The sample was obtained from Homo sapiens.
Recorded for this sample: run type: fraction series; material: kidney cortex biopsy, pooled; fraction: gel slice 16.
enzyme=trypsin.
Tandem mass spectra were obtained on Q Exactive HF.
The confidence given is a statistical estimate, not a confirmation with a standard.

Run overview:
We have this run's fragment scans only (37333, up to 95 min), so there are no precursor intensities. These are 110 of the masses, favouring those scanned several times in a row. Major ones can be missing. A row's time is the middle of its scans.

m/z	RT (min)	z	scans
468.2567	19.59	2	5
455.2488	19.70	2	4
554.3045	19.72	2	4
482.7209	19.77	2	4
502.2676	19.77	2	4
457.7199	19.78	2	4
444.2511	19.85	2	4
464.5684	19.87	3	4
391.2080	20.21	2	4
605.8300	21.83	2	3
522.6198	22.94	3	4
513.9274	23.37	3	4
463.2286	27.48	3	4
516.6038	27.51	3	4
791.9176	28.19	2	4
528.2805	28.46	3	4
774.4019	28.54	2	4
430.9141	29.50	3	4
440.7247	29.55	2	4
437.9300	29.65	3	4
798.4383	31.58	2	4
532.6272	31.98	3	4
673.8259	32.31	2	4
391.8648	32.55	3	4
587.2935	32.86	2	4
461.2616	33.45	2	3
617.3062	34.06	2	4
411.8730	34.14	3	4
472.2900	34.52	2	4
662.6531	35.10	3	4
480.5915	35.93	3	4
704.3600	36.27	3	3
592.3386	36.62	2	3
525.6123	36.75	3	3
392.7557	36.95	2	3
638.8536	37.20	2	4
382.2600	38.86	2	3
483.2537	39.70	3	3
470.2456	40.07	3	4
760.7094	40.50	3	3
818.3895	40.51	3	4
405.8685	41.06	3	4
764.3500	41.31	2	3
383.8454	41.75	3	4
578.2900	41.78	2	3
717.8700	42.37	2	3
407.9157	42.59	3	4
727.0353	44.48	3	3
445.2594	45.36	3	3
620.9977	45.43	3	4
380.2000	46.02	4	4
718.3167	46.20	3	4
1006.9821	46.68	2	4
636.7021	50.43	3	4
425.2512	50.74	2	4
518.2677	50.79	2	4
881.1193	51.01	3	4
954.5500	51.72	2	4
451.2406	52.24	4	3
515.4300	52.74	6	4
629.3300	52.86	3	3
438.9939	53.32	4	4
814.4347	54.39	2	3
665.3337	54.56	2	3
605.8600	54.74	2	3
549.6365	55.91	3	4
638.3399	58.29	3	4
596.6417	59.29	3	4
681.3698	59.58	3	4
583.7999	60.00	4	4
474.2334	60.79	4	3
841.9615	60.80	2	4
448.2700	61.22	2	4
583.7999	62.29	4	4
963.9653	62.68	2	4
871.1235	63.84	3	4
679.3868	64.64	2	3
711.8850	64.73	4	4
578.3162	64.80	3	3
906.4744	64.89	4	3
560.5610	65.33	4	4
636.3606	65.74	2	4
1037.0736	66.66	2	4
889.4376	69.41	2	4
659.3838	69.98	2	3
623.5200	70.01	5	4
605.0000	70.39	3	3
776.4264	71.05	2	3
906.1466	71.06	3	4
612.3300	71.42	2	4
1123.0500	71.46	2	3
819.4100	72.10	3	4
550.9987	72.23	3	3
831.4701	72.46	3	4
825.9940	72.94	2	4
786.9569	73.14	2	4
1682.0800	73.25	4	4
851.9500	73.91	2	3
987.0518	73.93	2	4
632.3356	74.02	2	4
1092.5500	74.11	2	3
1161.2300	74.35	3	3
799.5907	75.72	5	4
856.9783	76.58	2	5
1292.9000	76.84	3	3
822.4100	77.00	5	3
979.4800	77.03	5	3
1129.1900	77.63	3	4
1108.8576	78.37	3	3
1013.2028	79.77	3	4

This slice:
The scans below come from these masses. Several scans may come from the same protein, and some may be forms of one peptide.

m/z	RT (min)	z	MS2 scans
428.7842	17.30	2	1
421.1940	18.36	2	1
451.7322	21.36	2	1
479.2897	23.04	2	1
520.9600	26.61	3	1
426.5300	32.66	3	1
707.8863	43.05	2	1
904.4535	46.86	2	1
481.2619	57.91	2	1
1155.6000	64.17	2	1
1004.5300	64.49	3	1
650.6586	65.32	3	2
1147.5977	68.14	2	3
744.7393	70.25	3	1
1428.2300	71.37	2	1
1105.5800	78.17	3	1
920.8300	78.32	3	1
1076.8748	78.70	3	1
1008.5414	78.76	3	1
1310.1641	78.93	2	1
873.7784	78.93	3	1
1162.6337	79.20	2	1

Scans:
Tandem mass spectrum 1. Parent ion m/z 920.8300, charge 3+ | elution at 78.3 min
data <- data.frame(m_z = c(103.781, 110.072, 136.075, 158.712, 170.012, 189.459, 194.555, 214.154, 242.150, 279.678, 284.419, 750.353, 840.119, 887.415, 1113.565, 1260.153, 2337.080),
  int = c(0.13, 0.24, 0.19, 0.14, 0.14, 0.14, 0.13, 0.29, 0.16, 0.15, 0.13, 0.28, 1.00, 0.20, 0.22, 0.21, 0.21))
Call: QLPPGLESLN(+0.98)VSVAAGILLHSIC(+57.02)SQR (tentative) / QLPPGLESLNVSVAAGILLHSIC(+57.02)SQR picked at isotope +1 (doubtful)
Source protein: rRNA methyltransferase 1, mitochondrial (MRM1, Q6IN84), if the peptide is right
Marked peaks, taking the likeliest candidate:
110.072  imm. H
214.154  a(2)+
242.150  b(2)+
750.353  y(6)+
887.415  y(7)+
1113.565  y(9)+
1260.153  y(24)++

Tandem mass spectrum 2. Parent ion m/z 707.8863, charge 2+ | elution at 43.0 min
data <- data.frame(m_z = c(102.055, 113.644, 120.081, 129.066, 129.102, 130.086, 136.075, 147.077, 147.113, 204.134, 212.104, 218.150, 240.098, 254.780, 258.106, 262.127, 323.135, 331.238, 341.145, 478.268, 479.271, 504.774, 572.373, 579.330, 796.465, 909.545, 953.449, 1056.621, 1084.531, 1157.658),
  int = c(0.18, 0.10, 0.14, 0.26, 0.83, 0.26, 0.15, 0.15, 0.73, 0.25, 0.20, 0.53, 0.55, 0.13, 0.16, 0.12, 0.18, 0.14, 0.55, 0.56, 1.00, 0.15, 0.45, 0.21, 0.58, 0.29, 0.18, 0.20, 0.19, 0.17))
Call: EQTFLSHGALLAK (confident)
Source protein: All trans-polyprenyl-diphosphate synthase PDSS2 (PDSS2, Q86YH6)
Marked peaks:
102.055  a(1)+
120.081  imm. F
129.066  GA internal
129.102  y(1)-H2O+
130.086  y(1)-NH3+
147.113  y(1)+
218.150  y(2)+
240.098  b(2)-H2O+
258.106  b(2)+
331.238  y(3)+
341.145  b(3)-H2O+
572.373  y(6)+
579.330  y(11)++
796.465  y(8)+
909.545  y(9)+
953.449  b(9)-H2O+
1056.621  y(10)+
1084.531  b(10)+
1157.658  y(11)+

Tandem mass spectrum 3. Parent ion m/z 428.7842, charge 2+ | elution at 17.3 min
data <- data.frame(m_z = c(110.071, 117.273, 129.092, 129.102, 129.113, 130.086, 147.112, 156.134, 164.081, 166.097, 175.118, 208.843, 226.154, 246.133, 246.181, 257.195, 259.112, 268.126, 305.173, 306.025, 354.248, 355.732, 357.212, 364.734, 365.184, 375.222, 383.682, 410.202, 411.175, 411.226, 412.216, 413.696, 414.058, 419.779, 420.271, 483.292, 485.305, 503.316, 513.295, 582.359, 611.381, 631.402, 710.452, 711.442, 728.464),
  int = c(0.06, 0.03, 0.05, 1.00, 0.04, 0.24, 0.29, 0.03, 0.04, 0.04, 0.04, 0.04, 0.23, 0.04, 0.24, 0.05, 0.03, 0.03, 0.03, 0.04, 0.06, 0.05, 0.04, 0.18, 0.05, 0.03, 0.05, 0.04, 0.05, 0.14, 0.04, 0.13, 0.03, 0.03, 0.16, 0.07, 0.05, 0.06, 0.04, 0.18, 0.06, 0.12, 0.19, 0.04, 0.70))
Call: KPKKEVK (confident)
Source protein: Large ribosomal subunit protein uL18 (RPL5, P46777)
Marked peaks:
129.102  y(1)-H2O+
130.086  y(1)-NH3+
147.112  y(1)+
226.154  b(2)+
246.181  y(2)+
257.195  KK internal
354.248  b(3)+
355.732  b(6)++
357.212  y(3)-H2O+
364.734  y(6)++
375.222  y(3)+
419.779  precursor-H2O++
420.271  precursor-NH3++
483.292  PKKE internal
485.305  y(4)-H2O+
503.316  y(4)+
582.359  PKKEV internal
611.381  b(5)+
710.452  b(6)+
711.442  y(6)-NH3+
728.464  y(6)+

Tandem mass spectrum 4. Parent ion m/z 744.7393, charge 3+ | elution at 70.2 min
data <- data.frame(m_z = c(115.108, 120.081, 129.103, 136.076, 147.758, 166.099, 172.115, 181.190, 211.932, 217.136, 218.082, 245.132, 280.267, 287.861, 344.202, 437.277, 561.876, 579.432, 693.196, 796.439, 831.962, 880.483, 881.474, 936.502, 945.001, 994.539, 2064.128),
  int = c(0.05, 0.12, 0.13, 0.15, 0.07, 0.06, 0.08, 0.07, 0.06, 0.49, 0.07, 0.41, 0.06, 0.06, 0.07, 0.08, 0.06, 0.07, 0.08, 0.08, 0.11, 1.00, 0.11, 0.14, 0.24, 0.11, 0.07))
Call: MLVEPAC(+57.02)GAALAAIYSGLLRR (fairly confident)
Source protein: Serine dehydratase-like (SDSL, Q96GA7)
Marked peaks:
136.076  imm. Y
217.136  a(2)+
245.132  b(2)+
344.202  b(3)+
796.439  y(15)++
831.962  y(16)++
880.483  y(17)++
936.502  y(18)-NH3++
945.001  y(18)++
994.539  y(19)++

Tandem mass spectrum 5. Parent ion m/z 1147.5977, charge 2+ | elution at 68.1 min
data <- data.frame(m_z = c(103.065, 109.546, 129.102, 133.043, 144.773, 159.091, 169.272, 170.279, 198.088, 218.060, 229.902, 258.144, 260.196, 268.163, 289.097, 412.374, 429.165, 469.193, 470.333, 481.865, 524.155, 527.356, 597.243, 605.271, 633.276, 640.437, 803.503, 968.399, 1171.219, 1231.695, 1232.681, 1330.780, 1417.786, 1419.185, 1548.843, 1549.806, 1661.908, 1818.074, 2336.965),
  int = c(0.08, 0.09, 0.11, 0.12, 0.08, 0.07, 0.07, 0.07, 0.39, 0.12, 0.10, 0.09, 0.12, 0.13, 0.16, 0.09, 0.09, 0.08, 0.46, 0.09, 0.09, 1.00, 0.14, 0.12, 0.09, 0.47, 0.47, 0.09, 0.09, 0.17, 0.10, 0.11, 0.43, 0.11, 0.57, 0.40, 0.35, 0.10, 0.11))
Call: GC(+57.02)ASTGVIMSVNNSLYLGPILK (confident)
Source protein: Short-chain specific acyl-CoA dehydrogenase, mitochondrial (ACADS, P16219)
Marked peaks:
129.102  y(1)-H2O+
133.043  imm. C(cam)
218.060  b(2)+
258.144  TGV internal
260.196  y(2)+
268.163  LGP internal
289.097  b(3)+
470.333  y(4)+
527.356  y(5)+
605.271  a(7)+
633.276  b(7)+
640.437  y(6)+
803.503  y(7)+
1231.695  y(11)+
1330.780  y(12)+
1417.786  y(13)+
1548.843  y(14)+
1661.908  y(15)+

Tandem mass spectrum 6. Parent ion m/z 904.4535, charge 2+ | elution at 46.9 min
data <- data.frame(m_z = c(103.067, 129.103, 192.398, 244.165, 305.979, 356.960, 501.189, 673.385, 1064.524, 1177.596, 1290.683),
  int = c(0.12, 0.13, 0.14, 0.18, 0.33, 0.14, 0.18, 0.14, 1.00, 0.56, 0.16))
Call: GSSTANLIFEDC(+57.02)RIPK (fairly confident)
Source protein: Short-chain specific acyl-CoA dehydrogenase, mitochondrial (ACADS, P16219)
Marked peaks:
129.103  y(1)-H2O+
244.165  y(2)+
501.189  b(6)-NH3+
673.385  y(5)+
1064.524  y(8)+
1177.596  y(9)+
1290.683  y(10)+

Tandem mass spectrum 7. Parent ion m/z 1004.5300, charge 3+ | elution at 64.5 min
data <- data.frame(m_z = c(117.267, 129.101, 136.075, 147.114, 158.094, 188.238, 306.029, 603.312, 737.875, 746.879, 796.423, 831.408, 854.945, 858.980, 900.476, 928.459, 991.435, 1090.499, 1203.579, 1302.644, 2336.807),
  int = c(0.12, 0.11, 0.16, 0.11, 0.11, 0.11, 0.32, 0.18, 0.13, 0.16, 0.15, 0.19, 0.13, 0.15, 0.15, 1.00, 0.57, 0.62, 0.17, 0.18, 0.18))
Call: RLQAEGC(+57.02)LPPSLTSVVVIVC(+57.02)GGNNINSR picked at isotope +1 (fairly confident)
Source protein: Serine dehydratase-like (SDSL, Q96GA7)
Marked peaks:
158.094  y(1)-NH3+
603.312  y(5)+
746.879  b(14)-H2O++
796.423  b(15)-H2O++
831.408  y(8)+
854.945  b(16)++
928.459  b(8)+
991.435  y(9)+
1090.499  y(10)+
1203.579  y(11)+
1302.644  y(12)+

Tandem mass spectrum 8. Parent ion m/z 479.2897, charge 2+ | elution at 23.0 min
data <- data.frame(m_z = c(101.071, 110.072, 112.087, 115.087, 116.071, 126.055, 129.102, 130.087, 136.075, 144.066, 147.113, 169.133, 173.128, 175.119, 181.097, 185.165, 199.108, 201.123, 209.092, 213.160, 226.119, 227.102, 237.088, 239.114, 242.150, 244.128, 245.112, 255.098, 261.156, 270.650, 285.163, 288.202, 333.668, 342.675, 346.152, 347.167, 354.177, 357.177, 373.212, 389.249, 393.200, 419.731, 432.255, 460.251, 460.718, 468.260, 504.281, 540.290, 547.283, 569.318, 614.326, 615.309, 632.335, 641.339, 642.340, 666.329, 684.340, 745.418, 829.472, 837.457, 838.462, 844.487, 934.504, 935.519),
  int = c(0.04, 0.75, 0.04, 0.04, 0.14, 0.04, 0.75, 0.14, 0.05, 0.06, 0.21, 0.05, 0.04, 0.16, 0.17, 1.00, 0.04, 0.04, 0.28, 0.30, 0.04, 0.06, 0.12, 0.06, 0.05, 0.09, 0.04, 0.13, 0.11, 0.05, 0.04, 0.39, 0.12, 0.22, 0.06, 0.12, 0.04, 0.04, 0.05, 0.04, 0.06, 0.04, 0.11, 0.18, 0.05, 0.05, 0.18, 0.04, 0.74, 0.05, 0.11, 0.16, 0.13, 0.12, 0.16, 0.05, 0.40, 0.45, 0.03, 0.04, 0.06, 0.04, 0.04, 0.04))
Call: LVIQDKNK (confident)
Source protein: Large ribosomal subunit protein uL18 (RPL5, P46777)
Marked peaks:
101.071  imm. Q
129.102  y(1)-H2O+
130.087  y(1)-NH3+
147.113  y(1)+
185.165  a(2)+
213.160  b(2)+
244.128  y(2)-NH3+
261.156  y(2)+
357.177  IQD internal
373.212  y(6)++
389.249  y(3)+
504.281  y(4)+
614.326  y(5)-H2O+
615.309  y(5)-NH3+
632.335  y(5)+
745.418  y(6)+
844.487  y(7)+

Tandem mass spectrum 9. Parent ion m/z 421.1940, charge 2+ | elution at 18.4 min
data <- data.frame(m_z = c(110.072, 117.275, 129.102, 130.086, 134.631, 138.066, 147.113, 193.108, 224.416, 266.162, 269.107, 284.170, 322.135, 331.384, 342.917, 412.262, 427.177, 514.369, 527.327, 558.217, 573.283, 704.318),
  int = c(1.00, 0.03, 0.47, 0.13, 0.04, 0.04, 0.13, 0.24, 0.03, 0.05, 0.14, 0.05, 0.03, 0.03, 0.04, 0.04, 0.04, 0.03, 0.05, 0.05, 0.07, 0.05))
Call: HMAMSHK (confident)
Source protein: All trans-polyprenyl-diphosphate synthase PDSS2 (PDSS2, Q86YH6)
Marked peaks:
110.072  imm. H
129.102  y(1)-H2O+
130.086  y(1)-NH3+
147.113  y(1)+
266.162  y(2)-H2O+
269.107  b(2)+
284.170  y(2)+
322.135  b(3)-H2O+
427.177  AMSH internal
558.217  b(5)+
573.283  y(5)+
704.318  y(6)+

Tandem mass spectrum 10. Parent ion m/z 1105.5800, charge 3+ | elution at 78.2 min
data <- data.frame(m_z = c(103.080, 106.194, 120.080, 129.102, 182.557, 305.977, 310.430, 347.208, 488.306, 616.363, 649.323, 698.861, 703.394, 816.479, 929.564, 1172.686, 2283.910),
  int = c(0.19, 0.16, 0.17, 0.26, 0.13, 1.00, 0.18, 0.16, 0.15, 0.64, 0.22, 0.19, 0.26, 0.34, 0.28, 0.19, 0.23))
Call: AKFPEHTIMAGNVVTGEMVEELILSGADIIK picked at isotope +2 (fairly confident)
Source protein: GMP reductase 1 (GMPR, P36959)
Marked peaks:
120.080  imm. F
129.102  y(1)-H2O+
347.208  b(3)+
488.306  y(4)+
616.363  y(6)+
649.323  b(12)++
698.861  b(13)++
703.394  y(7)+
816.479  y(8)+
929.564  y(9)+

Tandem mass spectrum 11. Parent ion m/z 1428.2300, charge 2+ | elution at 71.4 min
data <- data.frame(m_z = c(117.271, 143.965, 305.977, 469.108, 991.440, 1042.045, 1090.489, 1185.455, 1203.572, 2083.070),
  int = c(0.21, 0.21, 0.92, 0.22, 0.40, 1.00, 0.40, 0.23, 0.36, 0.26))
Call: LQAEGC(+57.02)LPPSLTSVVVIVC(+57.02)GGNNINSR picked at isotope +1 (tentative) / LQ(+0.98)AEGC(+57.02)LPPSLTSVVVIVC(+57.02)GGNNINSR (doubtful)
Source protein: Serine dehydratase-like (SDSL, Q96GA7), if the peptide is right
Marked peaks, taking the likeliest candidate:
991.440  y(9)+
1042.045  y(20)++
1090.489  y(10)+
1203.572  y(11)+
2083.070  y(20)+

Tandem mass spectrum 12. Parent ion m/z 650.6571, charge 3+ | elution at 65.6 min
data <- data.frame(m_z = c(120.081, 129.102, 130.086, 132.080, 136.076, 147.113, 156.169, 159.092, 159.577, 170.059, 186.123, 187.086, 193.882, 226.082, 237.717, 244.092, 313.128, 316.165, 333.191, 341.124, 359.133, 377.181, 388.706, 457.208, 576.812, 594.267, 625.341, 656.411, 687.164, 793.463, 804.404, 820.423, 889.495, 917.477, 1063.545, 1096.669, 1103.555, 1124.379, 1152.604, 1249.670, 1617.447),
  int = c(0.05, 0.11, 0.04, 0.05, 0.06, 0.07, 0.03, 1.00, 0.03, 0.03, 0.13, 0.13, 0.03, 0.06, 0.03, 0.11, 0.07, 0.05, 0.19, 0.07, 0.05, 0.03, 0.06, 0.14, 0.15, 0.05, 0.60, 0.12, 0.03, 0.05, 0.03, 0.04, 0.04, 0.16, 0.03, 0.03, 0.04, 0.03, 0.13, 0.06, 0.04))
Call: DGWENVPPFDHPLIWK (fairly confident)
Source protein: Serine dehydratase-like (SDSL, Q96GA7)
Marked peaks:
120.081  imm. F
129.102  y(1)-H2O+
130.086  y(1)-NH3+
147.113  y(1)+
159.092  imm. W
226.082  EN-H2O internal
244.092  EN internal
316.165  y(2)-NH3+
333.191  y(2)+
341.124  b(3)-H2O+
359.133  b(3)+
457.208  PPFD internal
576.812  y(9)++
594.267  PPFDH internal
625.341  y(10)++
656.411  y(5)+
793.463  y(6)+
1249.670  y(10)+

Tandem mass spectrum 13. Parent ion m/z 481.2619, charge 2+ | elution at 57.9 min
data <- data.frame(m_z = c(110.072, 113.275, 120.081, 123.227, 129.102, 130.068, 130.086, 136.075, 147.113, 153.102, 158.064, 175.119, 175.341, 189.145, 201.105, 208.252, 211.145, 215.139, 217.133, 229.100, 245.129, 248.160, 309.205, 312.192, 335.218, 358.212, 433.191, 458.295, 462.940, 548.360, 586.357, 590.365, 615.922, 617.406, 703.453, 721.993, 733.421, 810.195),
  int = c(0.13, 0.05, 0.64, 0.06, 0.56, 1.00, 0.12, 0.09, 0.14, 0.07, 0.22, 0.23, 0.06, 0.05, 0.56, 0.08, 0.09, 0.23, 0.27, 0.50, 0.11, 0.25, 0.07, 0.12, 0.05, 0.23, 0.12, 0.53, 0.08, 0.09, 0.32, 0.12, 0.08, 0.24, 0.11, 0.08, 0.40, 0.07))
Call: (+26.02)-MAFGAPLTK (fairly confident)
Source protein: Short-chain specific acyl-CoA dehydrogenase, mitochondrial (ACADS, P16219)
Marked peaks:
120.081  imm. F
129.102  y(1)-H2O+
130.068  a(1)+
130.086  y(1)-NH3+
147.113  y(1)+
158.064  b(1)+
201.105  a(2)+
211.145  PL internal
215.139  LT internal
229.100  b(2)+
248.160  y(2)+
312.192  PLT internal
358.212  y(7)-H2O++
433.191  b(4)+
458.295  y(4)+
586.357  y(6)+
733.421  y(7)+

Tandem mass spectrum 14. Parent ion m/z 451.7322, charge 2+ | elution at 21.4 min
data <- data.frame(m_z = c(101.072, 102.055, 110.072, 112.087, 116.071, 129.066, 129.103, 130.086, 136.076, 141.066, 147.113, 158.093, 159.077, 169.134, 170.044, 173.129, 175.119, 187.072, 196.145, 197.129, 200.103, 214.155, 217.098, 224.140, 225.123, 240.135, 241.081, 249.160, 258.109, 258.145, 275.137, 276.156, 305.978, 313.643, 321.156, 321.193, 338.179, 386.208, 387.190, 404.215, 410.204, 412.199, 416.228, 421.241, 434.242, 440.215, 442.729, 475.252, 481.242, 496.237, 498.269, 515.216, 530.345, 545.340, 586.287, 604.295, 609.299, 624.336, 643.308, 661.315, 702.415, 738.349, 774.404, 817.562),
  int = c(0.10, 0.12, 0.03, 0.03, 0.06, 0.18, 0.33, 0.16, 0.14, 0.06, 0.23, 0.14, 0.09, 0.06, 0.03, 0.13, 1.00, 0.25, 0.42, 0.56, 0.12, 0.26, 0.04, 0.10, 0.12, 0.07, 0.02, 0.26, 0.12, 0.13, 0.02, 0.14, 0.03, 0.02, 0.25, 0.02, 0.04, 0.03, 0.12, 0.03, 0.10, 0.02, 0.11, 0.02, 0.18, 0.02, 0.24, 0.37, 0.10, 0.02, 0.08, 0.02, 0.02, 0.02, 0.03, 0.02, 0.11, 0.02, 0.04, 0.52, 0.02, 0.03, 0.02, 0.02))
Call: QIGEAQEK (confident)
Source protein: All trans-polyprenyl-diphosphate synthase PDSS2 (PDSS2, Q86YH6)
Marked peaks:
101.072  a(1)+
102.055  imm. E
129.103  y(1)-H2O+
130.086  y(1)-NH3+
147.113  y(1)+
214.155  a(2)+
224.140  b(2)-H2O+
225.123  b(2)-NH3+
258.109  GEA internal
258.145  y(2)-H2O+
276.156  y(2)+
386.208  y(3)-H2O+
387.190  y(3)-NH3+
404.215  y(3)+
410.204  b(4)-H2O+
442.729  precursor-H2O++
475.252  y(4)+
481.242  b(5)-H2O+
586.287  y(5)-H2O+
604.295  y(5)+
609.299  b(6)-H2O+
643.308  y(6)-H2O+
661.315  y(6)+
738.349  b(7)-H2O+
774.404  y(7)+

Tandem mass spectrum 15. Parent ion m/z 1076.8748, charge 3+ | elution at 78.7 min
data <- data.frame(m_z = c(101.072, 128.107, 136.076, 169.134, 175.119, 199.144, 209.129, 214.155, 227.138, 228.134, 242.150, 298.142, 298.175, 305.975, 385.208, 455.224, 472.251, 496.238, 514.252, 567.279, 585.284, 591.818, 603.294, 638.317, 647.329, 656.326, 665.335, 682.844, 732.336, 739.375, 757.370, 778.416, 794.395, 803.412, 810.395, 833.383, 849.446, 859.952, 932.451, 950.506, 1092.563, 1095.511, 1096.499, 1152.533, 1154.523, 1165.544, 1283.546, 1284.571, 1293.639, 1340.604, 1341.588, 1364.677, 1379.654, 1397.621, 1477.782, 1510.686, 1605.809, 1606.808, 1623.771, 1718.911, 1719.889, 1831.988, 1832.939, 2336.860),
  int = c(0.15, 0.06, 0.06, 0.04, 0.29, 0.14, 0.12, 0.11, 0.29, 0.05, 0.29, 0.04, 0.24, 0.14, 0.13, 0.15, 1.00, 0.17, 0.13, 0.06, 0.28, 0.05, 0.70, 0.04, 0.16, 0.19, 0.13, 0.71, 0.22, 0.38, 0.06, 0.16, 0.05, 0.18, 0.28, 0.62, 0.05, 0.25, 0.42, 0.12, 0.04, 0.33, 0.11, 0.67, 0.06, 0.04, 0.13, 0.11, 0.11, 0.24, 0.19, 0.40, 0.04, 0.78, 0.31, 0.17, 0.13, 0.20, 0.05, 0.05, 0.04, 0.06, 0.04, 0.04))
Call: (+42.01)-LAASEAATAISHQAIQILGGMGYVTEMPAER (tentative)
Source protein: Short-chain specific acyl-CoA dehydrogenase, mitochondrial (ACADS, P16219), if the peptide is right
Marked peaks:
101.072  imm. Q
128.107  a(1)+
136.076  imm. Y
175.119  y(1)+
199.144  a(2)+
209.129  b(2)-H2O+
214.155  IQ-CO internal
227.138  b(2)+
228.134  LGG internal
242.150  IQ internal
298.142  PAE internal
298.175  b(3)+
385.208  b(4)+
455.224  y(4)-NH3+
472.251  y(4)+
496.238  b(5)-H2O+
514.252  b(5)+
567.279  b(6)-H2O+
585.284  b(6)+
603.294  y(5)+
638.317  b(7)-H2O+
647.329  b(13)++
656.326  b(7)+
682.844  b(14)++
732.336  y(6)+
739.375  b(15)++
757.370  b(8)+
794.395  b(16)-H2O++
803.412  b(16)++
810.395  b(9)-H2O+
833.383  y(7)+
859.952  b(17)++
932.451  y(8)+
1095.511  y(9)+
1152.533  y(10)+
1293.639  b(13)+
1340.604  y(12)+
1364.677  b(14)+
1397.621  y(13)+
1477.782  b(15)+
1510.686  y(14)+
1605.809  b(16)+
1606.808  b(16)+ M+1
1623.771  y(15)+
1718.911  b(17)+
1831.988  b(18)+

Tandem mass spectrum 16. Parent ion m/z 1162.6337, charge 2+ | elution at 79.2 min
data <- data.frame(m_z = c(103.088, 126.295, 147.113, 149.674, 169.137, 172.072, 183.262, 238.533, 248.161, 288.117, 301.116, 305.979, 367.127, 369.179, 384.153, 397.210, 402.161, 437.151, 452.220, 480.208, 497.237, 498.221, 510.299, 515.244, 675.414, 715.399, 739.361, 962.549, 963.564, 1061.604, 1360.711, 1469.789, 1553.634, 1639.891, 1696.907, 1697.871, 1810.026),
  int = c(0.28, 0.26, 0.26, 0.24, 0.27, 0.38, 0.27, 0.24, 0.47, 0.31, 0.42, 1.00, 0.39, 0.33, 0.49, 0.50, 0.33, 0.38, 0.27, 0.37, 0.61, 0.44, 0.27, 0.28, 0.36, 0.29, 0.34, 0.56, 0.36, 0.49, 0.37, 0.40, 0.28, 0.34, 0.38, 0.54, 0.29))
Call: NGETLLGAVNFFVSSINTLVTK (confident)
Source protein: Arfaptin-2 (ARFIP2, P53365)
Marked peaks:
147.113  y(1)+
172.072  b(2)+
248.161  y(2)+
288.117  GET internal
301.116  b(3)+
384.153  b(4)-H2O+
402.161  b(4)+
497.237  b(5)-H2O+
498.221  b(5)-NH3+
515.244  b(5)+
675.414  y(6)+
739.361  b(8)-NH3+
962.549  y(9)+
1061.604  y(10)+
1469.789  y(13)+
1639.891  y(15)+
1696.907  y(16)+
1810.026  y(17)+

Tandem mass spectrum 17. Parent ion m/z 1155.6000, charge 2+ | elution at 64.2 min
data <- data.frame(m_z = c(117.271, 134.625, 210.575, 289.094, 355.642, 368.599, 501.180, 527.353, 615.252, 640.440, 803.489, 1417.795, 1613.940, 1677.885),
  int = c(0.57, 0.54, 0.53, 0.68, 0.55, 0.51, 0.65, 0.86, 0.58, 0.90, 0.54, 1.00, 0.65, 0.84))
Relative to scan 5, this peptide measures about 16.00 Da heavier. The peaks in common include that scan's b(3)+, y(5)+, y(6)+, y(7)+ and y(13)+. Moved by the same mass: that scan's y(15)+ to 1677.885.
Call: GC(+57.02)ASTGVIM(+15.99)SVNNSLYLGPILK (tentative)
Source protein: Short-chain specific acyl-CoA dehydrogenase, mitochondrial (ACADS, P16219), if the peptide is right
Marked peaks:
289.094  b(3)+
527.353  y(5)+
615.252  b(7)-H2O+
640.440  y(6)+
803.489  y(7)+
1417.795  y(13)+
1677.885  y(15)+

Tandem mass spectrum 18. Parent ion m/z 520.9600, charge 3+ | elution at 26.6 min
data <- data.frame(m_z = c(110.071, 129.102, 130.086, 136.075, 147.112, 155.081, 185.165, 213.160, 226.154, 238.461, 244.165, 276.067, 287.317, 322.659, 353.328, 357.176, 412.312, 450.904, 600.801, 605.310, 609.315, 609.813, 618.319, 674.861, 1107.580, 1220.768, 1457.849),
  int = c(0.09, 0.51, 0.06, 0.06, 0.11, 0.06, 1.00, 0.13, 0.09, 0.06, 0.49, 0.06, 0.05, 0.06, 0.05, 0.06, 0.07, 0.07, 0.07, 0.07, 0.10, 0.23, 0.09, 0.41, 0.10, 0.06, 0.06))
Relative to scan 8, this peptide measures about 603.29 Da heavier. Shared peaks include that scan's b(2)+ and y(1)+. Moved by the same mass, divided by the ion's charge: scan 8's y(4)+ to 1107.580 (y(9)+ here), y(6)++ to 674.861 (y(11)++ here).
Call: LVIQDKNKYNTPK (fairly confident)
Source protein: Large ribosomal subunit protein uL18 (RPL5, P46777)
Marked peaks:
129.102  y(1)-H2O+
130.086  y(1)-NH3+
136.075  imm. Y
147.112  y(1)+
185.165  a(2)+
213.160  b(2)+
226.154  y(2)-H2O+
244.165  y(2)+
357.176  IQD internal
609.315  y(10)-H2O++
609.813  y(10)-NH3++
618.319  y(10)++
674.861  y(11)++
1107.580  y(9)+

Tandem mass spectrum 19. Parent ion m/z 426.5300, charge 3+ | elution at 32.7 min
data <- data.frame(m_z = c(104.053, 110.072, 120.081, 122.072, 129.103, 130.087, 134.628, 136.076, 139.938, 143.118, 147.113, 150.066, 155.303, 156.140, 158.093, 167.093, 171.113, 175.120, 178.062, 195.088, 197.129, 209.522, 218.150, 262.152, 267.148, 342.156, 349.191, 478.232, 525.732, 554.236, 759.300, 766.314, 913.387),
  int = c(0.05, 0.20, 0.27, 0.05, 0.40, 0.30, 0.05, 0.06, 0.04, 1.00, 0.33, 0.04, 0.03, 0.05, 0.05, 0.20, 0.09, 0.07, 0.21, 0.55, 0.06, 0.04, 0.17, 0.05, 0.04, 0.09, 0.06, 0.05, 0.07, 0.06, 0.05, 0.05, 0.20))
Call: GIGHFC(+57.02)QEMAK (confident)
Source protein: Serine dehydratase-like (SDSL, Q96GA7)
Marked peaks:
104.053  imm. M
110.072  imm. H
120.081  imm. F
129.103  y(1)-H2O+
130.087  y(1)-NH3+
143.118  a(2)+
147.113  y(1)+
167.093  GH-CO internal
171.113  b(2)+
195.088  GH internal
218.150  y(2)+
342.156  GHF internal
349.191  y(3)+
478.232  y(4)+
525.732  y(8)++
554.236  y(9)++
766.314  y(6)+
913.387  y(7)+

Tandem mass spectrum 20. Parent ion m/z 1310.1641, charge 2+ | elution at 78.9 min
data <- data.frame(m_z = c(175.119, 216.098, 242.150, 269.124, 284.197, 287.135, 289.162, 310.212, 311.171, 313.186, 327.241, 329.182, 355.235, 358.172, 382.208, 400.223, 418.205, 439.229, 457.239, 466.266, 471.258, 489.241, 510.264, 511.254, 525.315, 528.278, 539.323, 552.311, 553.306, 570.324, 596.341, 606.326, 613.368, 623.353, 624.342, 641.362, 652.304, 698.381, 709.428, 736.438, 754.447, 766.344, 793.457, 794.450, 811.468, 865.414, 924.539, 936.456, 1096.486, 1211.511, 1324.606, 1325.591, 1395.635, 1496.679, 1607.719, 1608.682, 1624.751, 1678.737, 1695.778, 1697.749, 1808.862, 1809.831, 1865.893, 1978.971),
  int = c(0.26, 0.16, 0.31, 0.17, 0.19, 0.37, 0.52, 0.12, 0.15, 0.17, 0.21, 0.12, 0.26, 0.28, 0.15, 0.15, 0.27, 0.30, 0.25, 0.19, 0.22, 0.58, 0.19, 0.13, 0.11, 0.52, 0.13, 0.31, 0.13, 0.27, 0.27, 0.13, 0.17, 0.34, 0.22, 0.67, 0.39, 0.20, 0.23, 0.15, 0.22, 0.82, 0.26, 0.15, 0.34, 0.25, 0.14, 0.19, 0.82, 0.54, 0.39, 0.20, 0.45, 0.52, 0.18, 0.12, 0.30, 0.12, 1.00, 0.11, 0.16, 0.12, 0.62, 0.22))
Call: IGIASQALGIAQTALDC(+57.02)AVNYAENR (confident)
Source protein: Short-chain specific acyl-CoA dehydrogenase, mitochondrial (ACADS, P16219)
Marked peaks:
175.119  y(1)+
216.098  SQ internal
242.150  GIA internal
269.124  ASQ-H2O internal
284.197  b(3)+
287.135  ASQ internal
289.162  y(2)+
313.186  QAL internal
327.241  a(4)+
329.182  GIAS internal
355.235  b(4)+
358.172  ASQA internal
418.205  y(3)+
489.241  y(4)+
552.311  b(6)-H2O+
570.324  b(6)+
613.368  a(7)+
623.353  b(7)-H2O+
624.342  b(7)-NH3+
641.362  b(7)+
652.304  y(5)+
736.438  b(8)-H2O+
754.447  b(8)+
766.344  y(6)+
793.457  b(9)-H2O+
794.450  b(9)-NH3+
811.468  b(9)+
865.414  y(7)+
936.456  y(8)+
1096.486  y(9)+
1211.511  y(10)+
1324.606  y(11)+
1395.635  y(12)+
1496.679  y(13)+
1607.719  y(14)-NH3+
1624.751  y(14)+
1678.737  y(15)-NH3+
1695.778  y(15)+
1808.862  y(16)+
1865.893  y(17)+
1978.971  y(18)+

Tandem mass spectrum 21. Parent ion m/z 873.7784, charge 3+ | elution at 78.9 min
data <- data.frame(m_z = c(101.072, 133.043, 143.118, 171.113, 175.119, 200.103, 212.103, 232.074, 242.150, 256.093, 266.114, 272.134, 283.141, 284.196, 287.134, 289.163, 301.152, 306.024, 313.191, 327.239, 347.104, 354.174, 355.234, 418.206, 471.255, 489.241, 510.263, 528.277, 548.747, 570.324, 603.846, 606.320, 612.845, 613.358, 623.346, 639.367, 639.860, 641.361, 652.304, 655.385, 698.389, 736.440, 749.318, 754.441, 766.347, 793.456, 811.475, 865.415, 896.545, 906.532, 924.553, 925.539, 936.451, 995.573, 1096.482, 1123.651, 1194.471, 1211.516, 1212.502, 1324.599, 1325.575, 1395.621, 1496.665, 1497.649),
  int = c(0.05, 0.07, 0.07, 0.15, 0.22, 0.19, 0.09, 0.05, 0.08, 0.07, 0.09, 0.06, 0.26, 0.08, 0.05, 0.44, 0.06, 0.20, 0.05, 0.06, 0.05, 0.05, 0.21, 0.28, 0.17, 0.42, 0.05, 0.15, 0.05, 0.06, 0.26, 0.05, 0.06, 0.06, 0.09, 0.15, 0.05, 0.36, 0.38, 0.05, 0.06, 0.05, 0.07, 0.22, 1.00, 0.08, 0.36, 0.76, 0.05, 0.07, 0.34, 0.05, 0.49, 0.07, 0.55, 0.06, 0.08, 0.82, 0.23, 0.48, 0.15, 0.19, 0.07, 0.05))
Same neutral mass as scan 20, at another charge and at about the same time. Recurring here: scan 20's y(6)+, y(7)+, y(8)+, y(9)+, y(10)+, y(11)+, y(12)+ and y(13)+.
Call: IGIASQALGIAQTALDC(+57.02)AVNYAENR (confident)
Source protein: Short-chain specific acyl-CoA dehydrogenase, mitochondrial (ACADS, P16219)
Marked peaks:
101.072  imm. Q
133.043  imm. C(cam)
143.118  a(2)+
171.113  b(2)+
175.119  y(1)+
200.103  QA internal
232.074  C(+57.02)A internal
242.150  GIA internal
272.134  y(2)-NH3+
283.141  AQT-H2O internal
284.196  b(3)+
287.134  ASQ internal
289.163  y(2)+
301.152  AQT internal
327.239  a(4)+
347.104  DC(+57.02)A internal
355.234  b(4)+
418.206  y(3)+
489.241  y(4)+
548.747  y(9)++
570.324  b(6)+
623.346  b(7)-H2O+
641.361  b(7)+
652.304  y(5)+
736.440  b(8)-H2O+
749.318  y(6)-NH3+
754.441  b(8)+
766.347  y(6)+
793.456  b(9)-H2O+
811.475  b(9)+
865.415  y(7)+
906.532  b(10)-H2O+
924.553  b(10)+
936.451  y(8)+
995.573  b(11)+
1096.482  y(9)+
1123.651  b(12)+
1194.471  y(10)-NH3+
1211.516  y(10)+
1324.599  y(11)+
1395.621  y(12)+
1496.665  y(13)+

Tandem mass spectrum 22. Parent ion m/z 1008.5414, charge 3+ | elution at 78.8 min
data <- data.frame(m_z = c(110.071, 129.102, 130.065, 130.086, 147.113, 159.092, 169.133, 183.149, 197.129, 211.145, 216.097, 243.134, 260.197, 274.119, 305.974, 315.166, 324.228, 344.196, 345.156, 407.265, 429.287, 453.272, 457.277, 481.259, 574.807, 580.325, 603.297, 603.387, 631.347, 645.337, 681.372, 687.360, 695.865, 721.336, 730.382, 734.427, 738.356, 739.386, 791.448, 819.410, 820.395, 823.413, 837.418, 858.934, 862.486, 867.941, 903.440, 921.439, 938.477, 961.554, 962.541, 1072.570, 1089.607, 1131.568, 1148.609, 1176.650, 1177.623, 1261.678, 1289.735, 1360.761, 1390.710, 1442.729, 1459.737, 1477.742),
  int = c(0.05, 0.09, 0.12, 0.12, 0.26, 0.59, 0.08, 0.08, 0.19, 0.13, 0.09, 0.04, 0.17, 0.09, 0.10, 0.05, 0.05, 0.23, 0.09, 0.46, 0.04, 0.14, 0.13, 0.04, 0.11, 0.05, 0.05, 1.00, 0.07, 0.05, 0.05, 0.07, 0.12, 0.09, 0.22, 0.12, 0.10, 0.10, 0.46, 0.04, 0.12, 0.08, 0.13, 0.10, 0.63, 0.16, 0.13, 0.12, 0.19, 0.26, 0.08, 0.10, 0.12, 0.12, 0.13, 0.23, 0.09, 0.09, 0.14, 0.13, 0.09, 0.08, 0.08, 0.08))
Call: QEPFHVVTPLLESWALSQVAGMPVFLK (confident)
Source protein: Serine dehydratase-like (SDSL, Q96GA7)
Marked peaks:
110.071  imm. H
129.102  y(1)-H2O+
130.086  y(1)-NH3+
147.113  y(1)+
159.092  imm. W
169.133  PV-CO internal
183.149  PL-CO internal
197.129  PV internal
211.145  PL internal
216.097  SQ internal
243.134  LE internal
260.197  y(2)+
274.119  SW internal
315.166  SQV internal
324.228  PLL internal
344.196  PVF internal
345.156  SWA internal
407.265  y(3)+
453.272  PLLE internal
457.277  PVFL internal
481.259  PFHV internal
574.807  b(10)++
580.325  PFHVV internal
603.387  y(5)+
631.347  b(11)++
681.372  PFHVVT internal
687.360  b(12)-NH3++
695.865  b(12)++
721.336  b(6)-NH3+
730.382  b(13)-H2O++
734.427  y(6)+
738.356  b(6)+
739.386  b(13)++
791.448  y(7)+
819.410  b(7)-H2O+
820.395  b(7)-NH3+
823.413  b(14)-H2O++
837.418  b(7)+
858.934  b(15)-H2O++
862.486  y(8)+
867.941  b(15)++
921.439  b(8)-NH3+
938.477  b(8)+
961.554  y(9)+
1072.570  y(10)-NH3+
1089.607  y(10)+
1131.568  b(10)-NH3+
1148.609  b(10)+
1176.650  y(11)+
1261.678  b(11)+
1289.735  y(12)+
1360.761  y(13)+
1459.737  b(13)-H2O+

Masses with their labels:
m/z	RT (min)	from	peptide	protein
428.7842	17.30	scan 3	KPKKEVK	RPL5
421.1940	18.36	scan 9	HMAMSHK	PDSS2
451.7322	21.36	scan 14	QIGEAQEK	PDSS2
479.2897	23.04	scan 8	LVIQDKNK	RPL5
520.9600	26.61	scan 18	LVIQDKNKYNTPK	RPL5
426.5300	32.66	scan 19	GIGHFC(+57.02)QEMAK	SDSL
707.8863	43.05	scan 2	EQTFLSHGALLAK	PDSS2
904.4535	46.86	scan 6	GSSTANLIFEDC(+57.02)RIPK	ACADS
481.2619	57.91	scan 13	(+26.02)-MAFGAPLTK	ACADS
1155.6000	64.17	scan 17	GC(+57.02)ASTGVIM(+15.99)SVNNSLYLGPILK (uncertain)	ACADS, if the peptide is right
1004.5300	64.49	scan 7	RLQAEGC(+57.02)LPPSLTSVVVIVC(+57.02)GGNNINSR picked at isotope +1	SDSL
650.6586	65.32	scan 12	DGWENVPPFDHPLIWK	SDSL
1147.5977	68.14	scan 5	GC(+57.02)ASTGVIMSVNNSLYLGPILK	ACADS
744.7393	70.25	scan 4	MLVEPAC(+57.02)GAALAAIYSGLLRR	SDSL
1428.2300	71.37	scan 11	LQAEGC(+57.02)LPPSLTSVVVIVC(+57.02)GGNNINSR picked at isotope +1 (uncertain)	SDSL, if the peptide is right
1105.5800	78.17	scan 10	AKFPEHTIMAGNVVTGEMVEELILSGADIIK picked at isotope +2	GMPR
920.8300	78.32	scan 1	QLPPGLESLN(+0.98)VSVAAGILLHSIC(+57.02)SQR (only a guess)	MRM1, if the peptide is right
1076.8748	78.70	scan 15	(+42.01)-LAASEAATAISHQAIQILGGMGYVTEMPAER (uncertain)	ACADS, if the peptide is right
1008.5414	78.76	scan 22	QEPFHVVTPLLESWALSQVAGMPVFLK	SDSL
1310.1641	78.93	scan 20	IGIASQALGIAQTALDC(+57.02)AVNYAENR	ACADS
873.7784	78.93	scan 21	IGIASQALGIAQTALDC(+57.02)AVNYAENR	ACADS
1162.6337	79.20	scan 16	NGETLLGAVNFFVSSINTLVTK	ARFIP2

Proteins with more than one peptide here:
- Scans 2, 9 and 14: 3 peptides of All trans-polyprenyl-diphosphate synthase PDSS2 (PDSS2, Q86YH6). These scans cover residues 249-261, 286-292 and 333-340 of its 399 residues.
- Scans 3, 8 and 18: 3 peptides of Large ribosomal subunit protein uL18 (RPL5, P46777). These scans cover residues 36-48 and 256-262 of its 297 residues.
- Scans 4, 7, 12, 19 and 22: 5 peptides of Serine dehydratase-like (SDSL, Q96GA7). These scans cover residues 11-37, 51-61, 134-149 and 270-317 of its 329 residues. Scan 11 may belong here too.
- Scans 5, 6, 13, 20 and 21: 4 peptides of Short-chain specific acyl-CoA dehydrogenase, mitochondrial (ACADS, P16219). These scans cover residues 108-129, 235-250 and 273-306 of its 412 residues. Scans 15 and 17 may belong here too.